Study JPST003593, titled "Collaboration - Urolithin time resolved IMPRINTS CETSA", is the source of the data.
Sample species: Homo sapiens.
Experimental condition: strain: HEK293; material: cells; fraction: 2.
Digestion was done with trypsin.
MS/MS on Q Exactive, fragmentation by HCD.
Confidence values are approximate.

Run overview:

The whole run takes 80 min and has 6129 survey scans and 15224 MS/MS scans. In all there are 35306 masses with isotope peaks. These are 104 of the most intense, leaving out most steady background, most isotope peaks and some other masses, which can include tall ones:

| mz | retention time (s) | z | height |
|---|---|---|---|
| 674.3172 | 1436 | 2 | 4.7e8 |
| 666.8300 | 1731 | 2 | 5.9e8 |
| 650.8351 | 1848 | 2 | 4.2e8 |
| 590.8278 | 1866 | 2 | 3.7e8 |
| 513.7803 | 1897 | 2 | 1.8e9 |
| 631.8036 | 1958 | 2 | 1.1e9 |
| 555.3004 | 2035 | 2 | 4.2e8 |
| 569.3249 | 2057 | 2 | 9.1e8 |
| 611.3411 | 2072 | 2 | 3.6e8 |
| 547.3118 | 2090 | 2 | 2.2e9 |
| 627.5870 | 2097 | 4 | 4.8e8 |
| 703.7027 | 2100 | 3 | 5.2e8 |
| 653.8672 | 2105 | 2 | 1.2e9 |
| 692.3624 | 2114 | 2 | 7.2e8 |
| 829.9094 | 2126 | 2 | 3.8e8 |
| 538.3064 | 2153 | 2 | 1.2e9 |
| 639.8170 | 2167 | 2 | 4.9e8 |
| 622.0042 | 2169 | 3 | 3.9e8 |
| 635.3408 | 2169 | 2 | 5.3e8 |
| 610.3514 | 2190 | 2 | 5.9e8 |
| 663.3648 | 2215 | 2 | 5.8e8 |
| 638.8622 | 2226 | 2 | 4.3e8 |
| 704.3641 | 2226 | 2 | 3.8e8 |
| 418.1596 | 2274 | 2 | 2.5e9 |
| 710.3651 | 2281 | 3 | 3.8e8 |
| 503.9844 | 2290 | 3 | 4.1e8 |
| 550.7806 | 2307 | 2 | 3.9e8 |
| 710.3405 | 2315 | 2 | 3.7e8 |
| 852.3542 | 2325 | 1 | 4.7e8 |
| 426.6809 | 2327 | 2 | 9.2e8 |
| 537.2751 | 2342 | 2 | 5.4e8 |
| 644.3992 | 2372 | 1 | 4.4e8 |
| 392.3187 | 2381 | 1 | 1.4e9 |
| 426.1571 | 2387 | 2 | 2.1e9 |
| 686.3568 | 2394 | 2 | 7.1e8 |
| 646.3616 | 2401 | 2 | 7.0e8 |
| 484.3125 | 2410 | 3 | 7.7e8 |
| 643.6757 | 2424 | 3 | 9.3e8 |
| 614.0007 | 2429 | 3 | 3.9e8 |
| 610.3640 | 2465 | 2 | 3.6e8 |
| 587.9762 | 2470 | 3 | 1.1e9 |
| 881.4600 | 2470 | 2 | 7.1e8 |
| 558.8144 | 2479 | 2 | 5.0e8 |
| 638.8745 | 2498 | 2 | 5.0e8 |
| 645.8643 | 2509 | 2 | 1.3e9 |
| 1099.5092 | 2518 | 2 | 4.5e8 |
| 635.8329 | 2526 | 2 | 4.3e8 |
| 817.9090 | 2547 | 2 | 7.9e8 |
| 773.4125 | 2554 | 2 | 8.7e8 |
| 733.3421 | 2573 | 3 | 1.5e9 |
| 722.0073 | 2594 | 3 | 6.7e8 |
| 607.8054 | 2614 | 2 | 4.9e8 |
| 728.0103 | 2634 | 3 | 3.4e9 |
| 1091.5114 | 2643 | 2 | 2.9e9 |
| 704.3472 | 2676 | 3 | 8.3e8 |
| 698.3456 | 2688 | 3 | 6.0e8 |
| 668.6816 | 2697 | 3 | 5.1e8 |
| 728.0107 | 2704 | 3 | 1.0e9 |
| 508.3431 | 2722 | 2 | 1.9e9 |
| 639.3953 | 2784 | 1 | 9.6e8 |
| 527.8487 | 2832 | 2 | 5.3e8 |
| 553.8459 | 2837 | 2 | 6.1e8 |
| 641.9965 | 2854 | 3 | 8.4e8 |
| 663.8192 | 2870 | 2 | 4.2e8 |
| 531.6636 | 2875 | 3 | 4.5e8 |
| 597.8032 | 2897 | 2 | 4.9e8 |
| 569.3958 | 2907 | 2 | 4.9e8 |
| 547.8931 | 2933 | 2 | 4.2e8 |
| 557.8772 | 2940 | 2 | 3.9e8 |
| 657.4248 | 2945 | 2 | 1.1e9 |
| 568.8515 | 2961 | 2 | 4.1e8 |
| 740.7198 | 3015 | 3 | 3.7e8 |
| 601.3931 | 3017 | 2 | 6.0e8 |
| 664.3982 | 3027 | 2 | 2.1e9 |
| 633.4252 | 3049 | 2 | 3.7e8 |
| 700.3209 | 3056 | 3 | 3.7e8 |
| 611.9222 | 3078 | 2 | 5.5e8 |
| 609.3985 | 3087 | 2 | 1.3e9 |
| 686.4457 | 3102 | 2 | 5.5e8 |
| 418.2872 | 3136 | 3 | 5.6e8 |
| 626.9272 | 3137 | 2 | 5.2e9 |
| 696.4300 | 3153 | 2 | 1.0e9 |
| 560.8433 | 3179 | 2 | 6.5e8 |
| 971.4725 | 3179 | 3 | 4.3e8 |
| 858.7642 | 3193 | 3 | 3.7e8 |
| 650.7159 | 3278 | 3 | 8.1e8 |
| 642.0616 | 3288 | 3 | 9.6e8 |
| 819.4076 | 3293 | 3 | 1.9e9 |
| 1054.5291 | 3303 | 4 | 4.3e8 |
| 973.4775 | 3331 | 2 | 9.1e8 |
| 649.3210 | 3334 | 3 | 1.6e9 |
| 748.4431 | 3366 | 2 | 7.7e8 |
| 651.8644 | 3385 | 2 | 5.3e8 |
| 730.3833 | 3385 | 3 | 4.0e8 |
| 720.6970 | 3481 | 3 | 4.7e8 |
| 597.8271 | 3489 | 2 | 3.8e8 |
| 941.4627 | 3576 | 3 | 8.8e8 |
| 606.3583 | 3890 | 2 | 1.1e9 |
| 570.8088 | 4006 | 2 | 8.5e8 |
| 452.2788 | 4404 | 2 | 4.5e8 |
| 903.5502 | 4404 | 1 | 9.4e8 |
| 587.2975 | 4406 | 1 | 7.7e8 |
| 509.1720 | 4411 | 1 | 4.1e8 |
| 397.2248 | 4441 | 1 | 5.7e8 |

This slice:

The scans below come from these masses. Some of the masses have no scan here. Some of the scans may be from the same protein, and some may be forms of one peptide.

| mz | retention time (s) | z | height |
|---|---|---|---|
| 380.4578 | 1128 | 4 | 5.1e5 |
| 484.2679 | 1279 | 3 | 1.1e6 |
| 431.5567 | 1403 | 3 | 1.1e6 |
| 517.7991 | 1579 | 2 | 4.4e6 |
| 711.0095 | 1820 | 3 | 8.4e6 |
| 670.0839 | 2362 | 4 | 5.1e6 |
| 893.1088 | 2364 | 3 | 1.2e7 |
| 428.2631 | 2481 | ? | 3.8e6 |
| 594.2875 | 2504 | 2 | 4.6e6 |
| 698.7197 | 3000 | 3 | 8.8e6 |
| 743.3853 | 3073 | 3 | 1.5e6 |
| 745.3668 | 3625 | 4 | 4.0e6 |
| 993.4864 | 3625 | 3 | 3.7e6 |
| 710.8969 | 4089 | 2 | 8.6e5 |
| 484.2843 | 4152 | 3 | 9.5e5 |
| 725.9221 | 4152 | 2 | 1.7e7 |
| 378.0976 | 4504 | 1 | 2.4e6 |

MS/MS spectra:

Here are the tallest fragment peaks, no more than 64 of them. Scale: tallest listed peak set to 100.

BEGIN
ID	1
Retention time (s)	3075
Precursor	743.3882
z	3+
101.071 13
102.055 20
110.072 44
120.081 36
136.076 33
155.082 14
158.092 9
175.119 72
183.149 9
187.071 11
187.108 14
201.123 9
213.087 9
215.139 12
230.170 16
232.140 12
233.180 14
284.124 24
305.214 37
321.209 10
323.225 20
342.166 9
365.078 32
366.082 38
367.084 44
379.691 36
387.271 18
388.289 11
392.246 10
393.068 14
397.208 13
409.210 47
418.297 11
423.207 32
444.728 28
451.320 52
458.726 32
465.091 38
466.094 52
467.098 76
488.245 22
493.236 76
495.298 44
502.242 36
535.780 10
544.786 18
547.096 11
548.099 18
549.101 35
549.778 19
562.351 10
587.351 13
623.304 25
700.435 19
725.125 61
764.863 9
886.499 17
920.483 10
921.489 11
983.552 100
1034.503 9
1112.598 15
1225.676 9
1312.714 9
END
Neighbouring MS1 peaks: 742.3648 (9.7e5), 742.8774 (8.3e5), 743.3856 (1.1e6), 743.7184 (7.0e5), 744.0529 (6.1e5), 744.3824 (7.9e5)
Peak identities:
102.055 → imm. E
110.072 → imm. H
158.092 → y1-NH3
175.119 → y1
284.124 → internal-EPG
305.214 → tag ion
379.691 → b4 2+
387.271 → y3
397.208 → internal-LEPG
423.207 → b5 2+
458.726 → b6 2+
493.236 → b7-H2O 2+
502.242 → b7 2+
549.778 → b8-H2O 2+
587.351 → y5
623.304 → b9 2+
700.435 → y6
764.863 → b12 2+
886.499 → y8
983.552 → y9
1112.598 → y10
1225.676 → y11
1312.714 → y12
Candidate sequences: {"(+304.21)-GSDH(+57.02)SASLEPGELAELVR": 0.70}

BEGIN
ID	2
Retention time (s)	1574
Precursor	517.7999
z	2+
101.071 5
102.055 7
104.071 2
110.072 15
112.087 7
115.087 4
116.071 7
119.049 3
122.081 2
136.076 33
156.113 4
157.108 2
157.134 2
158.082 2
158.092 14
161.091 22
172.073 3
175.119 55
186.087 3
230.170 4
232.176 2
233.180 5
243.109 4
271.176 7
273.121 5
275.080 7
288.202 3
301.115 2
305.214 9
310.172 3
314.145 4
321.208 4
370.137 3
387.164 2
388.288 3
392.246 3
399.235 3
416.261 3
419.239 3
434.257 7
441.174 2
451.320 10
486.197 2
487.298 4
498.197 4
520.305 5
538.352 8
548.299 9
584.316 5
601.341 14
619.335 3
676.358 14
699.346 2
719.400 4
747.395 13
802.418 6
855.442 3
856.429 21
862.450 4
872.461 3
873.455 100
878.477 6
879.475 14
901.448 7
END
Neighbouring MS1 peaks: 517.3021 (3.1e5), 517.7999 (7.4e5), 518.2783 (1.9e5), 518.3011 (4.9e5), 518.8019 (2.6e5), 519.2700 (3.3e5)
Peak identities:
102.055 → imm. E
112.087 → imm. R-NH3
157.108 → y1-H2O
158.092 → y1-NH3
175.119 → y1
243.109 → internal-NAG
271.176 → y2-NH3
288.202 → y2
305.214 → tag ion
314.145 → internal-NAGA
399.235 → y4-NH3
416.261 → y4
434.257 → b1
487.298 → y5
520.305 → a2
548.299 → b2
584.316 → y6-NH3
601.341 → y6
619.335 → b3
676.358 → b4
719.400 → a5
747.395 → b5
Candidate sequences: {"(+304.21)-ENAGALR": 0.99}

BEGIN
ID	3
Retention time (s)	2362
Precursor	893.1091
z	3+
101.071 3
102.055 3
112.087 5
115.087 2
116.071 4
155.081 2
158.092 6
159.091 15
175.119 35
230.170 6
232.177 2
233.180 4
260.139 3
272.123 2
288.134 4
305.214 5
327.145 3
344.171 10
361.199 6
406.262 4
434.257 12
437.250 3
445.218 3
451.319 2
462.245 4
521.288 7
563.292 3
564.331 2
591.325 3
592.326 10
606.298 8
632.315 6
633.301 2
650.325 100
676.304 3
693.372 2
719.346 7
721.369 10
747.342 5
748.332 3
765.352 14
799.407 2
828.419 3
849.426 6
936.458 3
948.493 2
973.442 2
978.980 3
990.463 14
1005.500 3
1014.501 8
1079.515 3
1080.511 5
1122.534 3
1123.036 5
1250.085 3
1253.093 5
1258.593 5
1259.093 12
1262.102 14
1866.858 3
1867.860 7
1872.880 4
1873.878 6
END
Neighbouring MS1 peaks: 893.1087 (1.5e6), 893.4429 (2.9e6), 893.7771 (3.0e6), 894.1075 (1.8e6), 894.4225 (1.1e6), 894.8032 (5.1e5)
Peak identities:
101.071 → imm. Q
102.055 → imm. E
112.087 → imm. R-NH3
155.081 → internal-GP
158.092 → y1-NH3
159.091 → imm. W
175.119 → y1
260.139 → internal-TW-CO
288.134 → internal-TW
305.214 → tag ion
344.171 → y2-NH3
361.199 → y2
406.262 → a1
434.257 → b1
445.218 → y3-NH3
462.245 → y3
521.288 → b2
563.292 → y4
564.331 → a3
592.326 → b3
632.315 → y5-H2O
633.301 → y5-NH3
650.325 → y5
693.372 → a4
721.369 → b4
747.342 → y6-H2O
748.332 → y6-NH3
765.352 → y6
799.407 → y14 2+
849.426 → b5
936.458 → b6
973.442 → y8-NH3
978.980 → y18 2+
990.463 → y8
1014.501 → b17 2+
1080.511 → b8
1122.534 → y21 2+
1123.036 → y21 2+ iso1
Candidate sequences: {"(+304.21)-ESAEQSSGPGPSLRPQN(+0.98)STTWR": 0.99}

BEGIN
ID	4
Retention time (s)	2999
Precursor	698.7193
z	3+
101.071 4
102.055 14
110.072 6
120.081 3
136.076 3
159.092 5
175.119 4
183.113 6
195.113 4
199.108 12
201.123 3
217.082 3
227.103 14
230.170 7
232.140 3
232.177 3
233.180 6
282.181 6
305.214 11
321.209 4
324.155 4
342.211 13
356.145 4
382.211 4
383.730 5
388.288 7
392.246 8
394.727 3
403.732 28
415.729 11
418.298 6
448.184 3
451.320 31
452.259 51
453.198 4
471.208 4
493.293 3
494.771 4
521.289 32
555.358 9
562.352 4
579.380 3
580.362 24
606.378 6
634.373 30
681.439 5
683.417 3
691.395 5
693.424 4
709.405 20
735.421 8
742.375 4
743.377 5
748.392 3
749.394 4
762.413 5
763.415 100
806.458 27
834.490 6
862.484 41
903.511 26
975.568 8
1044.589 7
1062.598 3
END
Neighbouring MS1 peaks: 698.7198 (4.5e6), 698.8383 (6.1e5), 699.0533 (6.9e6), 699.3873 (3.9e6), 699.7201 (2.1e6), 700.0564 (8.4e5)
Peak identities:
102.055 → imm. E
183.113 → internal-IS-H2O
195.113 → internal-PP
199.108 → internal-EP-CO
201.123 → internal-IS
217.082 → internal-SE
227.103 → internal-EP
305.214 → tag ion
324.155 → internal-EPP
356.145 → internal-PEE
392.246 → b1
394.727 → y4-H2O 2+
403.732 → y4 2+
451.320 → y1
452.259 → y5 2+
453.198 → internal-EPPE
493.293 → a2
521.289 → b2
562.352 → y2-H2O
580.362 → y2
606.378 → a3
634.373 → b3
691.395 → y3-H2O
709.405 → y3
735.421 → a4
763.415 → b4
806.458 → y4
834.490 → a5
862.484 → b5
903.511 → y5
975.568 → b6
1044.589 → b7-H2O
1062.598 → b7
Candidate sequences: {"(+304.21)-SEIEVISEPPEEK(+304.21)": 0.99}

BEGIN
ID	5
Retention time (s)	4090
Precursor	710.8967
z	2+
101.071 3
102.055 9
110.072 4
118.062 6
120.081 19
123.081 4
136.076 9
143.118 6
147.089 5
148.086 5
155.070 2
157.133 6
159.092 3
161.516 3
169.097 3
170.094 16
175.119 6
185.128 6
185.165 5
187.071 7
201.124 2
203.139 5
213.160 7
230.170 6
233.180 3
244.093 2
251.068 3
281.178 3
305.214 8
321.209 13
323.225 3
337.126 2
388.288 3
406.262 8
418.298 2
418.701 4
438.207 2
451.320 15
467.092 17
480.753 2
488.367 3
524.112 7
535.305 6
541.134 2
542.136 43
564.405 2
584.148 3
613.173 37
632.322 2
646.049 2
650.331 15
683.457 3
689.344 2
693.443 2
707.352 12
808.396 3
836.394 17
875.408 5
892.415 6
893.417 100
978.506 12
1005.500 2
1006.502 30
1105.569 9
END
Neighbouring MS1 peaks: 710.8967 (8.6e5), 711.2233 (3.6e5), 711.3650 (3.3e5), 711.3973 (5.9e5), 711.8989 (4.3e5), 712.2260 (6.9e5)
Peak identities:
102.055 → imm. E
185.128 → y2-H2O
203.139 → y2
244.093 → internal-GEG
305.214 → tag ion
406.262 → b1
535.305 → b2
632.322 → b3-H2O
650.331 → b3
689.344 → b4-H2O
707.352 → b4
808.396 → a5
836.394 → b5
875.408 → b6-H2O
893.417 → b6
978.506 → a7
1006.502 → b7
1105.569 → b8
Candidate sequences: {"(+304.21)-TEDGEGIVIAL": 0.99}

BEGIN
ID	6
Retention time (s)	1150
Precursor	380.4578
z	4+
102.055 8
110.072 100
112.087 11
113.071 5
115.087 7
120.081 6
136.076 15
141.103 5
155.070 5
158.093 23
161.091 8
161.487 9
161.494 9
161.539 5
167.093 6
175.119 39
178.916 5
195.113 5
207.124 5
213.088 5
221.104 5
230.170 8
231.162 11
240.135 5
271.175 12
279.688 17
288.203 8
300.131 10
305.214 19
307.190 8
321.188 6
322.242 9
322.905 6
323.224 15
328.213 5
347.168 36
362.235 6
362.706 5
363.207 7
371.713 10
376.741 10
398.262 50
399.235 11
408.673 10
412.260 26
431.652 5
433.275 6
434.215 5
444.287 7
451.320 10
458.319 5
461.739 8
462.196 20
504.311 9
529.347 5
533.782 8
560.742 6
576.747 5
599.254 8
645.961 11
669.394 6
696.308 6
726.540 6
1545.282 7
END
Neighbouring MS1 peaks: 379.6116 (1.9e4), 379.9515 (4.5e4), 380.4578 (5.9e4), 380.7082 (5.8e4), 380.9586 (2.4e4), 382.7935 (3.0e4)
Peak identities:
110.072 → imm. H
112.087 → imm. R-NH3
158.093 → y1-NH3
175.119 → y1
195.113 → internal-PP
231.162 → b1 2+
271.175 → b2-NH3 2+
279.688 → b2 2+
300.131 → y5 2+
305.214 → tag ion
328.213 → b3 2+
347.168 → y3
376.741 → b4 2+
412.260 → b5 2+
462.196 → y4
599.254 → y5
696.308 → y6
Candidate sequences: {"(+304.21)-RPPPAPHDGDR": 0.99}

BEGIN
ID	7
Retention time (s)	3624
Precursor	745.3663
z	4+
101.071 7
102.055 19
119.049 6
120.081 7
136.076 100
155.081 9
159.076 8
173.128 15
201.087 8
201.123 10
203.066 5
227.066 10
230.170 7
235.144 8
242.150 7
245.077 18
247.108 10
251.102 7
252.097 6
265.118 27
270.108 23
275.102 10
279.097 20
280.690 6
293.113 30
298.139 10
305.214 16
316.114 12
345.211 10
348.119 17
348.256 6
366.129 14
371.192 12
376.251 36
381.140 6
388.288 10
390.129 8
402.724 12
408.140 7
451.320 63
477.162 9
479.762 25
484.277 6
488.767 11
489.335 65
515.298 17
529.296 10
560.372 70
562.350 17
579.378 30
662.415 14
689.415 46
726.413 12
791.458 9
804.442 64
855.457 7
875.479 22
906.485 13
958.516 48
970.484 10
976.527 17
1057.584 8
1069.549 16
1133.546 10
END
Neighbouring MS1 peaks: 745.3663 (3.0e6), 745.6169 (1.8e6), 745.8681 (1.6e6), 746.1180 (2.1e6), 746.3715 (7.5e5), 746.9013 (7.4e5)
Peak identities:
101.071 → imm. Q
102.055 → imm. E
136.076 → imm. Y
173.128 → internal-TV-CO
201.087 → internal-AE
201.123 → internal-TV
203.066 → internal-DS
227.066 → internal-ED-H2O
245.077 → internal-ED
251.102 → internal-YD-CO
265.118 → internal-YE-CO
275.102 → internal-YE-H2O
279.097 → internal-YD
293.113 → internal-YE
305.214 → tag ion
316.114 → internal-AED
348.119 → internal-YDS-H2O
348.256 → a1
366.129 → internal-YDS
376.251 → b1
390.129 → internal-EYD-H2O
408.140 → internal-EYD
451.320 → y1
489.335 → b2
560.372 → b3
562.350 → y2-NH3
579.378 → y2
662.415 → y3-CH4SO
689.415 → b4
726.413 → y3
791.458 → y4-CH4SO
804.442 → b5
855.457 → y4
875.479 → b6
906.485 → y5-CH4SO
958.516 → b7-H2O
970.484 → y5
976.527 → b7
1057.584 → b8-H2O
1069.549 → y6-CH4SO
1133.546 → y6
Candidate sequences: {"(+304.21)-ALAEDATVYEYDSIYDEM(+15.99)QK(+304.21)": 0.99}

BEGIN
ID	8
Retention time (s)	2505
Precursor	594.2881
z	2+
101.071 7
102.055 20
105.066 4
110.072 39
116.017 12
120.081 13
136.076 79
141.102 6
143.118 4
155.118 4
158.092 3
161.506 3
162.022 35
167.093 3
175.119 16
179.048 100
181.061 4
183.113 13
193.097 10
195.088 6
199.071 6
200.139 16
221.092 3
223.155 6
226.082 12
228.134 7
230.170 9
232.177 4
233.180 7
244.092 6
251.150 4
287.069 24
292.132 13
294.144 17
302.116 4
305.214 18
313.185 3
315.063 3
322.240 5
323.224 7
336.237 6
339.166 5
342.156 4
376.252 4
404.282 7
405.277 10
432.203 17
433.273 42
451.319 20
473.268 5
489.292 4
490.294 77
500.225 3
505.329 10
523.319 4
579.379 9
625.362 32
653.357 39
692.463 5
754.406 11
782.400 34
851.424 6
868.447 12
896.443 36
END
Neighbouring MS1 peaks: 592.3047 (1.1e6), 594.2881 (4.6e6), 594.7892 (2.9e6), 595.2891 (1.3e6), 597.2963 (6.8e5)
Peak identities:
101.071 → imm. Q
102.055 → imm. E
136.076 → imm. Y
179.048 → y1
193.097 → internal-GY-CO
200.139 → internal-NL-CO
221.092 → internal-GY
226.082 → internal-EN-H2O
228.134 → internal-NL
244.092 → internal-EN
292.132 → y2
305.214 → tag ion
405.277 → a1
433.273 → b1
473.268 → b2-NH3
490.294 → b2
625.362 → a3
653.357 → b3
754.406 → a4
782.400 → b4
868.447 → a5
896.443 → b5
Candidate sequences: {"(+304.21)-QGYENLC(+57.02)": 0.98}

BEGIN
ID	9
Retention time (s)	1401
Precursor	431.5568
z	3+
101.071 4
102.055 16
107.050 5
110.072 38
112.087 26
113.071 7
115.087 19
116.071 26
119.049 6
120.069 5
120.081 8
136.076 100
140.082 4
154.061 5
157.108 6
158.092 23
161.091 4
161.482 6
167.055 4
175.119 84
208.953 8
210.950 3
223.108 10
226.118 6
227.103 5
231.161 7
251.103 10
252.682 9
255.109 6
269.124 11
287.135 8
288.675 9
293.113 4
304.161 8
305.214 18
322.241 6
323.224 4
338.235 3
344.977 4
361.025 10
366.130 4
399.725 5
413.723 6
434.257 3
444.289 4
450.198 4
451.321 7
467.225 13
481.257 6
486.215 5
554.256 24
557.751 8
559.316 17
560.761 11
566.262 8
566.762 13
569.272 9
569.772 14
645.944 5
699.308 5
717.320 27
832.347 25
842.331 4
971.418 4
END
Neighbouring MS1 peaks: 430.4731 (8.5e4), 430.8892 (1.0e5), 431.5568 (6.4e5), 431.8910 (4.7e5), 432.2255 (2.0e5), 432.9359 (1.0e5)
Peak identities:
102.055 → imm. E
112.087 → imm. R-NH3
136.076 → imm. Y
157.108 → y1-H2O
158.092 → y1-NH3
175.119 → y1
223.108 → internal-YS-CO
231.161 → b1 2+
251.103 → internal-YS
287.135 → y2-NH3
288.675 → b2 2+
293.113 → internal-YE
304.161 → y2
305.214 → tag ion
366.130 → internal-DYS
413.723 → b4 2+
450.198 → y3-NH3
467.225 → y3
554.256 → y4
559.316 → b2-NH3
699.308 → y5-H2O
717.320 → y5
832.347 → y6
Candidate sequences: {"(+304.21)-RDYSYER": 0.99}

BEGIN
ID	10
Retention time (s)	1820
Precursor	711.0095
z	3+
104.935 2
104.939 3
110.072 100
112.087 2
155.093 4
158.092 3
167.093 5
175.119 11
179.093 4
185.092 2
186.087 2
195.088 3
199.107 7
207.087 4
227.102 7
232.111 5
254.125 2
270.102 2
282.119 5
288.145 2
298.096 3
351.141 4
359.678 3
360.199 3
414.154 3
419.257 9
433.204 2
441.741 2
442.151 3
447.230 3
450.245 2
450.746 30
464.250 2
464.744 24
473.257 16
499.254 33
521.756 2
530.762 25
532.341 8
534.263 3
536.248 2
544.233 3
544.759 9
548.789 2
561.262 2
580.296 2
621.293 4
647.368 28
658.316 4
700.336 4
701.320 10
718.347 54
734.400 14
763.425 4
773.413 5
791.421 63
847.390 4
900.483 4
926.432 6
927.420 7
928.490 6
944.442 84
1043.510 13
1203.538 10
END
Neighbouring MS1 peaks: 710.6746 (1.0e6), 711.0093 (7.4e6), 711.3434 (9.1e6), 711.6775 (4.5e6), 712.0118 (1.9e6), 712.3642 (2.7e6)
Peak identities:
110.072 → imm. H
112.087 → imm. R-NH3
158.092 → y1-NH3
167.093 → internal-GH-CO
175.119 → y1
185.092 → internal-PS
186.087 → internal-GQ
195.088 → internal-GH
199.107 → internal-PE-CO
227.102 → internal-PE
270.102 → internal-HC(+57.02)-CO
282.119 → internal-SGH
298.096 → internal-HC(+57.02)
359.678 → y7 2+
360.199 → y3
419.257 → b1
442.151 → internal-SGHC(+57.02)
447.230 → y4
464.744 → b6 2+
532.341 → b2
534.263 → y5
536.248 → b7-NH3 2+
544.233 → internal-PSSSGQ
544.759 → b7 2+
621.293 → y6
647.368 → b3
700.336 → y7-H2O
701.320 → y7-NH3
718.347 → y7
734.400 → b4
763.425 → a5
773.413 → b5-H2O
791.421 → b5
847.390 → y8
926.432 → y9-H2O
927.420 → y9-NH3
944.442 → y9
1043.510 → y10
1203.538 → y11
Candidate sequences: {"(+304.21)-NLDSGHC(+57.02)VPEPSSSGQR": 0.99}

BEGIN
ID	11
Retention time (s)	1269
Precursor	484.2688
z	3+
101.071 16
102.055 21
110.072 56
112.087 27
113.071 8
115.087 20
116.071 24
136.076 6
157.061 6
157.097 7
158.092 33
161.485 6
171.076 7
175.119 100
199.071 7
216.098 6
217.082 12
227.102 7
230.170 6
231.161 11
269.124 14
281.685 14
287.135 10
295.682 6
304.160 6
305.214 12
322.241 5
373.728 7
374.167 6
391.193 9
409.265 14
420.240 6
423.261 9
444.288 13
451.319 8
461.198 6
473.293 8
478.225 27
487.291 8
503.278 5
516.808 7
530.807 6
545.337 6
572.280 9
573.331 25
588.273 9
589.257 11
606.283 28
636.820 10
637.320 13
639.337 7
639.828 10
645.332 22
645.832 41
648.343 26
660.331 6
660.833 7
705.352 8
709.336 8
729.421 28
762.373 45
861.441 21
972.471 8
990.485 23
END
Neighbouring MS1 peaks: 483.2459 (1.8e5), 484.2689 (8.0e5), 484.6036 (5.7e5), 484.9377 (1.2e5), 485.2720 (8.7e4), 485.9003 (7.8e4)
Peak identities:
101.071 → imm. Q
102.055 → imm. E
112.087 → imm. R-NH3
157.097 → internal-VG
158.092 → y1-NH3
175.119 → y1
199.071 → internal-SE-H2O
216.098 → internal-QS
217.082 → internal-SE
231.161 → b1 2+
287.135 → y2-NH3
295.682 → b2 2+
304.160 → y2
305.214 → tag ion
373.728 → b4 2+
374.167 → y3-NH3
391.193 → y3
423.261 → b5 2+
461.198 → y4-NH3
478.225 → y4
487.291 → b6 2+
530.807 → b7 2+
573.331 → b2-NH3
588.273 → y5-H2O
589.257 → y5-NH3
606.283 → y5
705.352 → y6
729.421 → b4-NH3
762.373 → y7
861.441 → y8
972.471 → y9-H2O
990.485 → y9
Candidate sequences: {"(+304.21)-REVGVQSSER": 0.99}

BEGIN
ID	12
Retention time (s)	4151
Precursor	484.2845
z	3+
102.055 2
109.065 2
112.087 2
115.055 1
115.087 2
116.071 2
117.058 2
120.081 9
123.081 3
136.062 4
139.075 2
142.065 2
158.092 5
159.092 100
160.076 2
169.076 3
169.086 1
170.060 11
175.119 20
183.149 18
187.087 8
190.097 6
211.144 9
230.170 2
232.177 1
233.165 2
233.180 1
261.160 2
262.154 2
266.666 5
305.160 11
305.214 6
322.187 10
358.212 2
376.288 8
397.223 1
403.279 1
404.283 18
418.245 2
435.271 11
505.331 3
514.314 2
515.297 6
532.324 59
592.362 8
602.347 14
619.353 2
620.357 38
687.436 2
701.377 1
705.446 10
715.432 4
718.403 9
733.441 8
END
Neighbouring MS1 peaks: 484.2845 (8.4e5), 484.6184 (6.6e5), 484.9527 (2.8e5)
Peak identities:
102.055 → imm. E
112.087 → imm. R-NH3
120.081 → imm. F
158.092 → y1-NH3
159.092 → imm. W
175.119 → y1
183.149 → internal-PI-CO
211.144 → internal-PI
233.165 → internal-IF-CO
261.160 → internal-IF
266.666 → y4 2+
305.160 → y2-NH3
305.214 → tag ion
322.187 → y2
358.212 → internal-PIF
376.288 → a1
397.223 → internal-LWP
404.283 → b1
418.245 → y3-NH3
435.271 → y3
505.331 → a2
514.314 → y4-H2O
515.297 → y4-NH3
532.324 → y4
592.362 → a3
602.347 → b3-H2O
620.357 → b3
701.377 → y5-NH3
705.446 → a4
715.432 → b4-H2O
718.403 → y5
733.441 → b4
Candidate sequences: {"(+304.21)-VESLWPIFR": 0.99}

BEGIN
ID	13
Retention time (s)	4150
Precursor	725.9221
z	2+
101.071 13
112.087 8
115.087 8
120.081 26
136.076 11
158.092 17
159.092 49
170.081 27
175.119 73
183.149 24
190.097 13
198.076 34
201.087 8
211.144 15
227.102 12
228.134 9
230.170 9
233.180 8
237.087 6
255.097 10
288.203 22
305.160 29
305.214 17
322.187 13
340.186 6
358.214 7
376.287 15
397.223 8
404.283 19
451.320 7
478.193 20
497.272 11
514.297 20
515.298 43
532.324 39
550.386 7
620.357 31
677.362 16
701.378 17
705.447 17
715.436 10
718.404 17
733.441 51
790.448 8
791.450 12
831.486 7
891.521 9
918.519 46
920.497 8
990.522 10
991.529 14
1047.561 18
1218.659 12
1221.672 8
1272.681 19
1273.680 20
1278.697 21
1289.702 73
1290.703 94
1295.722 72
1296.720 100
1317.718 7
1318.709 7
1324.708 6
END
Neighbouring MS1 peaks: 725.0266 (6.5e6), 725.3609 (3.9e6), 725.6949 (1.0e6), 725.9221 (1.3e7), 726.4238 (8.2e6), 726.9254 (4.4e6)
Same neutral mass as scan 12, at another charge and at about the same time. Recurring here: scan 12's b1, b3, b4, y1, y2, y4 and y5.
Peak identities:
112.087 → imm. R-NH3
120.081 → imm. F
158.092 → y1-NH3
159.092 → imm. W
175.119 → y1
305.160 → y2-NH3
305.214 → tag ion
322.187 → y2
358.214 → internal-PIF
376.287 → a1
397.223 → internal-LWP
404.283 → b1
515.298 → y4-NH3
532.324 → y4
620.357 → b3
701.378 → y5-NH3
705.447 → a4
715.436 → b4-H2O
718.404 → y5
733.441 → b4
831.486 → y6
918.519 → y7
1047.561 → y8
Candidate sequences: {"(+304.21)-VESLWPIFR": 0.99}

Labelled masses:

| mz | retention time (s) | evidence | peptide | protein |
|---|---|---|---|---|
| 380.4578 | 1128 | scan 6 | (+304.21)-RPPPAPHDGDR | PRRC2A |
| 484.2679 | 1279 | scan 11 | (+304.21)-REVGVQSSER | NSRP1 |
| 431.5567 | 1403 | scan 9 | (+304.21)-RDYSYER | PRRC2A |
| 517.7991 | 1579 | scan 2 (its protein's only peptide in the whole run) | (+304.21)-ENAGALR | RBM14 (rests on one peptide) |
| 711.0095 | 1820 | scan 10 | (+304.21)-NLDSGHC(+57.02)VPEPSSSGQR | PRRC2A |
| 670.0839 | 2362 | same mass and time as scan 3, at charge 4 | (+304.21)-ESAEQSSGPGPSLRPQN(+0.98)STTWR | PRRC2A |
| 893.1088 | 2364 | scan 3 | (+304.21)-ESAEQSSGPGPSLRPQN(+0.98)STTWR | PRRC2A |
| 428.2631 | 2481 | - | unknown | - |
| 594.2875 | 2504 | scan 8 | (+304.21)-QGYENLC(+57.02) | BUD31 |
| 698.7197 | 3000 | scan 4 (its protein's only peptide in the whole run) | (+304.21)-SEIEVISEPPEEK(+304.21) | SRGAP2 (rests on one peptide) |
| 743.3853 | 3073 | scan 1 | (+304.21)-GSDH(+57.02)SASLEPGELAELVR (uncertain) | NANS, if the peptide is right |
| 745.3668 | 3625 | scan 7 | (+304.21)-ALAEDATVYEYDSIYDEM(+15.99)QK(+304.21) | NSRP1 |
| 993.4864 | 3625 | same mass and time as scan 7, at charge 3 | (+304.21)-ALAEDATVYEYDSIYDEM(+15.99)QK(+304.21) | NSRP1 |
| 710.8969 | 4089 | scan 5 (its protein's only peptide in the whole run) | (+304.21)-TEDGEGIVIAL | FOXK2 (rests on one peptide) |
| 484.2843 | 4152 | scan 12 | (+304.21)-VESLWPIFR | BUD31 |
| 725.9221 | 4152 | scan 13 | (+304.21)-VESLWPIFR | BUD31 |
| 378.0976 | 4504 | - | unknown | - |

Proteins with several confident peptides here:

- Scans 3, 6, 9 and 10: 4 peptides of Protein PRRC2A (PRRC2A, P48634). These scans cover residues 187-208, 1011-1017, 1709-1719 and 1815-1831 of its 2157 residues.
- Scans 7 and 11: 2 peptides of Nuclear speckle splicing regulatory protein 1 (NSRP1, Q9H0G5). These scans cover residues 65-84 and 440-449 of its 558 residues.
- Scans 8, 12 and 13: 2 peptides of Protein BUD31 homolog (BUD31, P41223). These scans cover residues 43-51 and 95-101 of its 144 residues.